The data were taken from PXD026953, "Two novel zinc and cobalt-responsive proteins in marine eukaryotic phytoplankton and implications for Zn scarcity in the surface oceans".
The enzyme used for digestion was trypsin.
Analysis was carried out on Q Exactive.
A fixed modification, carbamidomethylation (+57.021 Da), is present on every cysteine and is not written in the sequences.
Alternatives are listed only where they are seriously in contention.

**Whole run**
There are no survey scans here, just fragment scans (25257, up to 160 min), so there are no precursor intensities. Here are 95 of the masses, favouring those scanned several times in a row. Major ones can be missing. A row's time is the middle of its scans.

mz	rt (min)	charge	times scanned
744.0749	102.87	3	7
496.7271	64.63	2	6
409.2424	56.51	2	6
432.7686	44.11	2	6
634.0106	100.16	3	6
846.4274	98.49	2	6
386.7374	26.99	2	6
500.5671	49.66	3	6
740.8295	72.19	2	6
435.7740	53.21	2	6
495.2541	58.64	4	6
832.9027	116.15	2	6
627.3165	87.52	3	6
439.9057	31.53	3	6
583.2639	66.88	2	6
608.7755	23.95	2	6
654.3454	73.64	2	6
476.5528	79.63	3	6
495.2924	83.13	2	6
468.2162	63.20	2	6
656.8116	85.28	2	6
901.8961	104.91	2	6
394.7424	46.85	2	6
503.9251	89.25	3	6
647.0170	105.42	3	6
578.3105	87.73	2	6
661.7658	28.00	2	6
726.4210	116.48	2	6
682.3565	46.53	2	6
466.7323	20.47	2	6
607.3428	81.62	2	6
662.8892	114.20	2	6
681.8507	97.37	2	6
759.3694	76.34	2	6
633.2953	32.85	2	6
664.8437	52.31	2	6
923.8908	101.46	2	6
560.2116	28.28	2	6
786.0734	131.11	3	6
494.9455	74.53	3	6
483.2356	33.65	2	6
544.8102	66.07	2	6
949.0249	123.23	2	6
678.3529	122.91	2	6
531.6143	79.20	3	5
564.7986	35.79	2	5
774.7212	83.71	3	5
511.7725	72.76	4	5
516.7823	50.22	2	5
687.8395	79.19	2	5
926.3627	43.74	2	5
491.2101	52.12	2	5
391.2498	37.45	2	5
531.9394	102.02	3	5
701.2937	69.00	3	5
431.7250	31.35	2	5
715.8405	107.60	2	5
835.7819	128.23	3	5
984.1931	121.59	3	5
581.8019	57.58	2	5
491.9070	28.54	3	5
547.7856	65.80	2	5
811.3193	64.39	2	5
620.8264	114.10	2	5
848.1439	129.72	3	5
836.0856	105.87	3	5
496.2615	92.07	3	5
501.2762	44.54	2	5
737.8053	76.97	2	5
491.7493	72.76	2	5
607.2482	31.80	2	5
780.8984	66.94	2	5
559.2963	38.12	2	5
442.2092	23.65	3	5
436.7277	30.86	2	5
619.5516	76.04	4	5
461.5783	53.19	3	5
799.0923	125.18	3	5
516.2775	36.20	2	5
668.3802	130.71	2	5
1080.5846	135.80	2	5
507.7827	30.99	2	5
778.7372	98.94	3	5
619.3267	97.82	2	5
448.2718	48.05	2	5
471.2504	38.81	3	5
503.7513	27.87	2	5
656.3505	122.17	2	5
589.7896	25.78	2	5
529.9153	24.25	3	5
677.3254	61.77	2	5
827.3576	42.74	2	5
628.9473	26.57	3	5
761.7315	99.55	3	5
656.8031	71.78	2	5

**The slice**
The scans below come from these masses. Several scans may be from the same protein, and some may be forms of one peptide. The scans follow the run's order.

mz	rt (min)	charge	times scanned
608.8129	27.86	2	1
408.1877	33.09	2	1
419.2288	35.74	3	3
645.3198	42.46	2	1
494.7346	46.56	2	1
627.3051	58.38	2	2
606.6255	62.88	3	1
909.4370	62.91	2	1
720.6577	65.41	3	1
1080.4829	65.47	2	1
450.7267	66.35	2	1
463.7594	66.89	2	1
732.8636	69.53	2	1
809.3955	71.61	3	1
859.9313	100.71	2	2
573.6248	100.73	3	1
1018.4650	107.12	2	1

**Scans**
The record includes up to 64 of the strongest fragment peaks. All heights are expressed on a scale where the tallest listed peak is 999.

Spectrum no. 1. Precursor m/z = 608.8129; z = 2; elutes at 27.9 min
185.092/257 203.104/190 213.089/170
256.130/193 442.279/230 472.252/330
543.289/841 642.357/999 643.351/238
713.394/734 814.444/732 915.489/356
Ranking: {"ETATTAVAPAER": "almost certain, 99%"}
Ion assignments: 642.357 -> y6, 543.289 -> y5, 713.394 -> y7, 814.444 -> y8, 915.489 -> y9, 472.252 -> y4, 203.104 -> a2, 213.089 -> b2-H2O

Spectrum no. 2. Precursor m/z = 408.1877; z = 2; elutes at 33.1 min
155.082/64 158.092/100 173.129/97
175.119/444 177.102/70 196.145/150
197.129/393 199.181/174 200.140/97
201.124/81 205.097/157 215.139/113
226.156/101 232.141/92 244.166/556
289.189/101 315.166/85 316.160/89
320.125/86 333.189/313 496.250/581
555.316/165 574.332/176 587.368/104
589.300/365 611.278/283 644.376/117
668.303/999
Ranking: {"FGDYTGR": "almost certain, 99%"}
Ion assignments: 668.303 -> y6, 496.250 -> y4, 175.119 -> y1, 333.189 -> y3, 611.278 -> y5, 205.097 -> b2, 158.092 -> y1-NH3, 232.141 -> y2, 316.160 -> y3-NH3, 320.125 -> b3, 177.102 -> a2

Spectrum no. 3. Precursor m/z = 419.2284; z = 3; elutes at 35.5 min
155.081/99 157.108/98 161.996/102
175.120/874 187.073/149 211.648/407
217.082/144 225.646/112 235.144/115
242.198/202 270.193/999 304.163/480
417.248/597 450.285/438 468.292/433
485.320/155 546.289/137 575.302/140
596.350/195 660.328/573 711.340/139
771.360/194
Ranking: {"RLPTQNEIER": "almost certain, 99%"}
Ion assignments: 270.193 -> b2, 175.120 -> y1, 417.248 -> y3, 660.328 -> y5, 304.163 -> y2, 450.285 -> b4-H2O, 468.292 -> b4, 242.198 -> a2, 596.350 -> b5, 771.360 -> y6-NH3, 546.289 -> y4, 225.646 -> b4-H2O(2+), 157.108 -> y1-H2O

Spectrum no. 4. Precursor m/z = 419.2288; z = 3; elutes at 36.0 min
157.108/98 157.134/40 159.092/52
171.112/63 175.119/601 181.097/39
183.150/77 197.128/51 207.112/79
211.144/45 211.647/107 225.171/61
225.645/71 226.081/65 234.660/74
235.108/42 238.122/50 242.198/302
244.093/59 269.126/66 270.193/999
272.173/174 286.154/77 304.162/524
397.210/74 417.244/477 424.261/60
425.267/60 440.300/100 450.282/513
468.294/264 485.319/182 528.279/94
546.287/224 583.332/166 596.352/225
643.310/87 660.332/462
The same precursor as scan 3. Shared peaks include that scan's b2, b4, b5, y1, y2, y3, y4 and y5.
Ranking: {"RLPTQNEIER": "almost certain, 99%"}
Ion assignments: 270.193 -> b2, 175.119 -> y1, 304.162 -> y2, 450.282 -> b4-H2O, 417.244 -> y3, 660.332 -> y5, 242.198 -> a2, 468.294 -> b4, 596.352 -> b5, 546.287 -> y4, 440.300 -> a4, 157.108 -> y1-H2O, 528.279 -> y4-H2O, 643.310 -> y5-NH3, 286.154 -> y2-H2O, 183.150 -> LP-CO internal, 225.645 -> b4-H2O(2+), 226.081 -> NE-H2O internal, 244.093 -> NE internal, 211.144 -> LP internal

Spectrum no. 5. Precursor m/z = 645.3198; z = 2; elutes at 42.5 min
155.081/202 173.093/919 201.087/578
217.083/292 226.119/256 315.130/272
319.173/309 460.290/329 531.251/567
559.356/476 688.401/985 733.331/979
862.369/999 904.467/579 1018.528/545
Ranking: {"EAANSEEVALTR": "almost certain, 99%"}
Ion assignments: 688.401 -> y6, 173.093 -> a2, 904.467 -> y8, 201.087 -> b2, 1018.528 -> y9, 559.356 -> y5, 460.290 -> y4, 217.083 -> SE internal

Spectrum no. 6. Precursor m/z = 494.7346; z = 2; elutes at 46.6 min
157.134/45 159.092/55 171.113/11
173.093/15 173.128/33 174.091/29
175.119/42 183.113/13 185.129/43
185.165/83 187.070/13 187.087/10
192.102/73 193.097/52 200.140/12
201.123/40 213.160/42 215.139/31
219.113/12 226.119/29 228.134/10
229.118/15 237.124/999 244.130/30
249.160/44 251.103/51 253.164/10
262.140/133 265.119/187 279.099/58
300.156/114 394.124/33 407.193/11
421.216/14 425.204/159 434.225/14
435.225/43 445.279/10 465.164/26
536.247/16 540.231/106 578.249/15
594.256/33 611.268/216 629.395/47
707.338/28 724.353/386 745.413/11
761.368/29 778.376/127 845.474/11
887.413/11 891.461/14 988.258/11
Ranking: {"TYLADYDK": "almost certain, 99%"}
Ion assignments: 237.124 -> a2, 724.353 -> y6, 611.268 -> y5, 265.119 -> b2, 425.204 -> y3, 262.140 -> y2, 300.156 -> LAD internal, 540.231 -> y4, 279.099 -> DY internal, 251.103 -> DY-CO internal, 157.134 -> LA-CO internal, 185.129 -> LA internal, 394.124 -> DYD internal, 244.130 -> y2-H2O, 465.164 -> ADYD internal, 187.070 -> AD internal, 887.413 -> y7, 407.193 -> y3-H2O

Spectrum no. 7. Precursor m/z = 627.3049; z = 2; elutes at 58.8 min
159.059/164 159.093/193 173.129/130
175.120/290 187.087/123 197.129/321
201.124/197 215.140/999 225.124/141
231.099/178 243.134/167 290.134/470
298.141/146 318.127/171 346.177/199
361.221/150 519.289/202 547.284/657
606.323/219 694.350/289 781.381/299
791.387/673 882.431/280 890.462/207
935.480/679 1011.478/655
Ranking: {"EIETSFGEVSR": "almost certain, 99%"}
Ion assignments: 215.140 -> a2, 547.284 -> y5, 1011.478 -> y9, 781.381 -> y7, 175.120 -> y1, 694.350 -> y6, 882.431 -> y8, 231.099 -> ET internal, 318.127 -> ETS internal, 243.134 -> b2, 361.221 -> y3, 225.124 -> b2-H2O

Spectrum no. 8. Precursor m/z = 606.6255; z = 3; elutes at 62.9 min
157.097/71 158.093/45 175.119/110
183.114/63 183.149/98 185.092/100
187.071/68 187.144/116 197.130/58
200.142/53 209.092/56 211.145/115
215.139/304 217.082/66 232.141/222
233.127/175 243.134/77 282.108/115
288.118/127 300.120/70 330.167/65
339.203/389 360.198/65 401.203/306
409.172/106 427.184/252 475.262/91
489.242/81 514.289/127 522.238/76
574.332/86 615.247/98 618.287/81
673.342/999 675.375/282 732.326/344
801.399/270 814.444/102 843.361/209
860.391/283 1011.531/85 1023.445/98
Ranking: {"LTDALPSPYQNEEQGR": "almost certain, 99%"}
Ion assignments: 732.326 -> y6, 401.203 -> b4, 215.139 -> b2, 860.391 -> y7, 232.141 -> y2, 843.361 -> y7-NH3, 288.118 -> TDA internal, 514.289 -> b5, 187.144 -> a2, 175.119 -> y1, 1023.445 -> y8, 489.242 -> y4, 618.287 -> y5, 360.198 -> y3, 330.167 -> b3, 197.130 -> b2-H2O, 158.093 -> y1-NH3

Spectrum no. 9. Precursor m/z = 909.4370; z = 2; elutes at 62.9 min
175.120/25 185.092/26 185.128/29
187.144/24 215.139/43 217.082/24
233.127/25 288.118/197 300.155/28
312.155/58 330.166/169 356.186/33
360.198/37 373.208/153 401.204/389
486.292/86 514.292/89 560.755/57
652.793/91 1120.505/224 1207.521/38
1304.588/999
Same neutral mass as scan 8, at another charge and at about the same time. Shared peaks include that scan's b2, b3, b4, b5, y1 and y3.
Ranking: {"LTDALPSPYQNEEQGR": "almost certain, 99%"}
Ion assignments: 1304.588 -> y11, 401.204 -> b4, 1120.505 -> y9, 288.118 -> TDA internal, 330.166 -> b3, 373.208 -> a4, 652.793 -> y11(2+), 514.292 -> b5, 486.292 -> a5, 312.155 -> b3-H2O, 560.755 -> y9(2+), 215.139 -> b2, 1207.521 -> y10, 360.198 -> y3, 185.128 -> AL internal, 300.155 -> DAL internal, 185.092 -> PS internal, 175.120 -> y1, 187.144 -> a2, 217.082 -> TD internal

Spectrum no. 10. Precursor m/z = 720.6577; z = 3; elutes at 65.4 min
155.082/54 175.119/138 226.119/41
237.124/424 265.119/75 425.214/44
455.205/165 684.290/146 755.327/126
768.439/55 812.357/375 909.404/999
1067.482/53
Ranking: {"TYNGQGGVAGTSGTPGAWCYR": "highly likely, 90%"}
Ion assignments: 909.404 -> y7, 237.124 -> a2, 812.357 -> y6, 455.205 -> y7(2+), 684.290 -> y4, 175.119 -> y1, 755.327 -> y5, 265.119 -> b2, 155.082 -> PG internal, 1067.482 -> y9, 226.119 -> PGA internal

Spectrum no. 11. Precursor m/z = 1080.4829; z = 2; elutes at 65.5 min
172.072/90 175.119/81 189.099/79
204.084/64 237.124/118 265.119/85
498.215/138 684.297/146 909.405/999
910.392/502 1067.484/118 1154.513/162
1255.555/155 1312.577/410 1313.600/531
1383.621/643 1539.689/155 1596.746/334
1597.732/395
Same neutral mass as scan 10, at another charge and at about the same time. The peaks in common include scan 10's b2, y1, y4, y7 and y9.
Ranking: {"TYNGQGGVAGTSGTPGAWCYR": "almost certain, 99%"}
Ion assignments: 909.405 -> y7, 1383.621 -> y13, 1312.577 -> y12, 1596.746 -> y16, 1154.513 -> y10, 1255.555 -> y11, 1539.689 -> y15, 684.297 -> y4, 498.215 -> y3, 237.124 -> a2, 1067.484 -> y9, 172.072 -> NG internal, 265.119 -> b2, 175.119 -> y1

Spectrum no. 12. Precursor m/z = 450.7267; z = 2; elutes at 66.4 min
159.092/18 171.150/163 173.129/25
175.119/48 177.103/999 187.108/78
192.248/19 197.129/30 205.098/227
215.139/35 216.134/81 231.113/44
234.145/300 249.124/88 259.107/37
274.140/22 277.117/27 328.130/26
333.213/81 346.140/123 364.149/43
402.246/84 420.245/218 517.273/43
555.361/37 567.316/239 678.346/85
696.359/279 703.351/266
Ranking: {"GFEFSVSK": "almost certain, 99%"}
Ion assignments: 177.103 -> a2, 234.145 -> y2, 696.359 -> y6, 567.316 -> y5, 205.098 -> b2, 420.245 -> y4, 346.140 -> EFS-H2O internal, 249.124 -> FE-CO internal, 678.346 -> y6-H2O, 216.134 -> y2-H2O, 333.213 -> y3, 187.108 -> SV internal, 364.149 -> EFS internal, 259.107 -> FE-H2O internal, 277.117 -> FE internal, 274.140 -> SVS internal

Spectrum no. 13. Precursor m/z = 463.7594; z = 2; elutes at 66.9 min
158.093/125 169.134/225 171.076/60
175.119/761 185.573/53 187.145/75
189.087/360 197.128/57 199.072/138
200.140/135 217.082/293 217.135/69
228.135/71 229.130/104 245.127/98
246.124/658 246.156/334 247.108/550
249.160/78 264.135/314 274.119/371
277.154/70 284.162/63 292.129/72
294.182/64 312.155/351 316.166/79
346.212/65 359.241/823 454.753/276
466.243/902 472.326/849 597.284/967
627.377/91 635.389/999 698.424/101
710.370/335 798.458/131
Ranking: {"QYYLLAR": "almost certain, 99%"}
Ion assignments: 635.389 -> y5, 472.326 -> y4, 359.241 -> y3, 175.119 -> y1, 274.119 -> b2-H2O, 246.156 -> y2, 264.135 -> a2, 454.753 -> precursor-H2O(2+), 798.458 -> y6, 158.093 -> y1-NH3, 229.130 -> y2-NH3, 249.160 -> YL-CO internal, 292.129 -> b2, 277.154 -> YL internal

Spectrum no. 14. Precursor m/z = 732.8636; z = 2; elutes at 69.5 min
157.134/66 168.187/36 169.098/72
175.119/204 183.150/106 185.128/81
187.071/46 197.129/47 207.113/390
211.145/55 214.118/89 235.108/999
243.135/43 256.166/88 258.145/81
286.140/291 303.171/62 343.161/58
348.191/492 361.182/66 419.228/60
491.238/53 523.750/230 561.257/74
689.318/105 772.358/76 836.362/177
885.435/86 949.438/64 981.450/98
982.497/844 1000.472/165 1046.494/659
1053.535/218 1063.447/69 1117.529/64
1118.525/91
Ranking: {"YALAPLM[Oxidation]QAEADR": "almost certain, 99%"}
Ion assignments: 235.108 -> b2, 982.497 -> y9-CH4SO, 1046.494 -> y9, 348.191 -> b3, 207.113 -> a2, 523.750 -> y9(2+), 1053.535 -> y10-CH4SO, 175.119 -> y1, 836.362 -> y7, 183.150 -> PL-CO internal, 689.318 -> y6, 256.166 -> ALA internal, 885.435 -> y8-CH4SO, 185.128 -> AL internal, 772.358 -> y7-CH4SO, 561.257 -> y5, 169.098 -> AP internal, 157.134 -> AL-CO internal, 361.182 -> y3, 949.438 -> y8, 1117.529 -> y10, 419.228 -> b4, 211.145 -> PL internal, 187.071 -> AD internal

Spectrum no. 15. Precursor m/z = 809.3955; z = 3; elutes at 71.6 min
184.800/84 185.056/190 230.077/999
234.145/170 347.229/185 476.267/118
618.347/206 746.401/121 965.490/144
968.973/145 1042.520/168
Ranking: {"DNINVIHTIGGDDTNTQAAELSK": "highly likely, 90%"}
Ion assignments: 230.077 -> b2, 618.347 -> y6, 347.229 -> y3, 234.145 -> y2, 1042.520 -> y20(2+), 746.401 -> y7, 476.267 -> y4

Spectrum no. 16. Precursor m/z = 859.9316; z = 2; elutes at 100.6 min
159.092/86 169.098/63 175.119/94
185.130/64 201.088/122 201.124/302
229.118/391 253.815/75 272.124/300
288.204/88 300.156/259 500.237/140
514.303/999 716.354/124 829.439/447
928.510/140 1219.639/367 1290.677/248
Ranking: {"DIAEAYQVLSDPELR": "almost certain, 99%"}
Ion assignments: 514.303 -> y4, 829.439 -> y7, 229.118 -> b2, 1219.639 -> y10, 201.124 -> a2, 272.124 -> AEA internal, 300.156 -> b3, 1290.677 -> y11, 500.237 -> b5, 928.510 -> y8, 716.354 -> y6, 201.088 -> AE internal, 175.119 -> y1, 288.204 -> y2, 185.130 -> IA internal

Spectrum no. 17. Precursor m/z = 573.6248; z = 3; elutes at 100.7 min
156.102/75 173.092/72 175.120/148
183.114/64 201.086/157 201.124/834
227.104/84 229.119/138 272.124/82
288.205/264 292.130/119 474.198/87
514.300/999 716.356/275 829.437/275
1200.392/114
Same neutral mass as scan 16, at another charge and at about the same time. Shared peaks include that scan's b2, y1, y2, y4, y6 and y7.
Ranking: {"DIAEAYQVLSDPELR": "highly likely, 90%"}
Ion assignments: 514.300 -> y4, 201.124 -> a2, 829.437 -> y7, 716.356 -> y6, 288.205 -> y2, 201.086 -> AE internal, 175.120 -> y1, 229.119 -> b2, 292.130 -> YQ internal, 227.104 -> PE internal, 272.124 -> AEA internal, 173.092 -> AE-CO internal

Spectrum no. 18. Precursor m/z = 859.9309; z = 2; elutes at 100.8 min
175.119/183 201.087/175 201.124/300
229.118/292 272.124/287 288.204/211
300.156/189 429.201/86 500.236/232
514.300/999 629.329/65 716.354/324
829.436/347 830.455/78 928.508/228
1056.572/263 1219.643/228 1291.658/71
Same precursor as scan 16 and at about the same time. The peaks in common include that scan's b5, y1, y2, y4, y6, y7, y8 and y10.
Ranking: {"DIAEAYQVLSDPELR": "almost certain, 99%"}
Ion assignments: 514.300 -> y4, 829.436 -> y7, 716.354 -> y6, 201.124 -> a2, 229.118 -> b2, 272.124 -> AEA internal, 1056.572 -> y9, 500.236 -> b5, 928.508 -> y8, 1219.643 -> y10, 288.204 -> y2, 300.156 -> b3, 175.119 -> y1, 201.087 -> AE internal, 429.201 -> b4, 629.329 -> y5

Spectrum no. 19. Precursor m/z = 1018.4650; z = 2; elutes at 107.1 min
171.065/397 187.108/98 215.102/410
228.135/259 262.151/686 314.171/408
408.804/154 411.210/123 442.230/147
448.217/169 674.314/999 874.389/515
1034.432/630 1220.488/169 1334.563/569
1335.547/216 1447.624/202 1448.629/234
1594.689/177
Ranking: {"DVVQFLNWCAEPEADSR": "almost certain, 99%"}
Ion assignments: 674.314 -> y6, 262.151 -> y2, 1034.432 -> y9, 1334.563 -> y11, 874.389 -> y8, 215.102 -> b2, 314.171 -> b3, 228.135 -> VQ internal, 1448.629 -> y12+i, 1447.624 -> y12, 1594.689 -> y13, 448.217 -> y4, 1220.488 -> y10, 442.230 -> b4, 187.108 -> a2

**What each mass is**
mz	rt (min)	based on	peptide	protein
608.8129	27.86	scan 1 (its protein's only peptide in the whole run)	ETATTAVAPAER	Uncharacterized protein (B8BW08) (rests on one peptide)
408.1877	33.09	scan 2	FGDYTGR	J domain-containing protein (B8CFB0)
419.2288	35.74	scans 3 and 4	RLPTQNEIER	Geranylgeranyl diphosphate reductase, chloroplastic (B8CDB3)
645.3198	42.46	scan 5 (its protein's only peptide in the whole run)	EAANSEEVALTR	UDP galactopyranose mutase (B8LCJ3) (rests on one peptide)
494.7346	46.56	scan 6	TYLADYDK	Geranylgeranyl diphosphate reductase, chloroplastic (B8CDB3)
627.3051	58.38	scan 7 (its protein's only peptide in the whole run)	EIETSFGEVSR	Uncharacterized protein (B8BV89) (rests on one peptide)
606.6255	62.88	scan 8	LTDALPSPYQNEEQGR	Cytochrome c1 (B8LDW8)
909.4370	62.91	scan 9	LTDALPSPYQNEEQGR	Cytochrome c1 (B8LDW8)
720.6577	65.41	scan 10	TYNGQGGVAGTSGTPGAWCYR	Uncharacterized protein (B8BS85)
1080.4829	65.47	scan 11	TYNGQGGVAGTSGTPGAWCYR	Uncharacterized protein (B8BS85)
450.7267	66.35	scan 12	GFEFSVSK	Uncharacterized protein (B8BS85)
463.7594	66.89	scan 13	QYYLLAR	J domain-containing protein (B8CFB0)
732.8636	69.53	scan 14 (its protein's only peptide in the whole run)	YALAPLM[Oxidation]QAEADR	NADH dehydrogenase [ubiquinone] 1 alpha subcomplex subunit 13 (B8LD94) (rests on one peptide)
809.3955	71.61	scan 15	DNINVIHTIGGDDTNTQAAELSK	PFK2
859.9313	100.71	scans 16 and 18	DIAEAYQVLSDPELR	J domain-containing protein (B8CFB0)
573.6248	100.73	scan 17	DIAEAYQVLSDPELR	J domain-containing protein (B8CFB0)
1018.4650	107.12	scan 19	DVVQFLNWCAEPEADSR	Cytochrome c1 (B8LDW8)

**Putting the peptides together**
- Scans 2, 13, 16, 17 and 18: 3 peptides of J domain-containing protein (THAPSDRAFT_38574, B8CFB0, Thalassiosira pseudonana). These scans cover residues 24-30, 50-64 and 104-110 of its 332 residues.
- Scans 3, 4 and 6: 2 peptides of Geranylgeranyl diphosphate reductase, chloroplastic (THAPSDRAFT_10234, B8CDB3, Thalassiosira pseudonana). These scans cover residues 319-336 of its 426 residues.
- Scans 8, 9 and 19: 2 peptides of Cytochrome c1 (THAPSDRAFT_42867, B8LDW8, Thalassiosira pseudonana). These scans cover residues 125-140 and 223-239 of its 277 residues.
- Scans 10, 11 and 12: 2 peptides of Uncharacterized protein (THAPSDRAFT_1896, B8BS85, Thalassiosira pseudonana). These scans cover residues 77-84 and 111-131 of its 159 residues.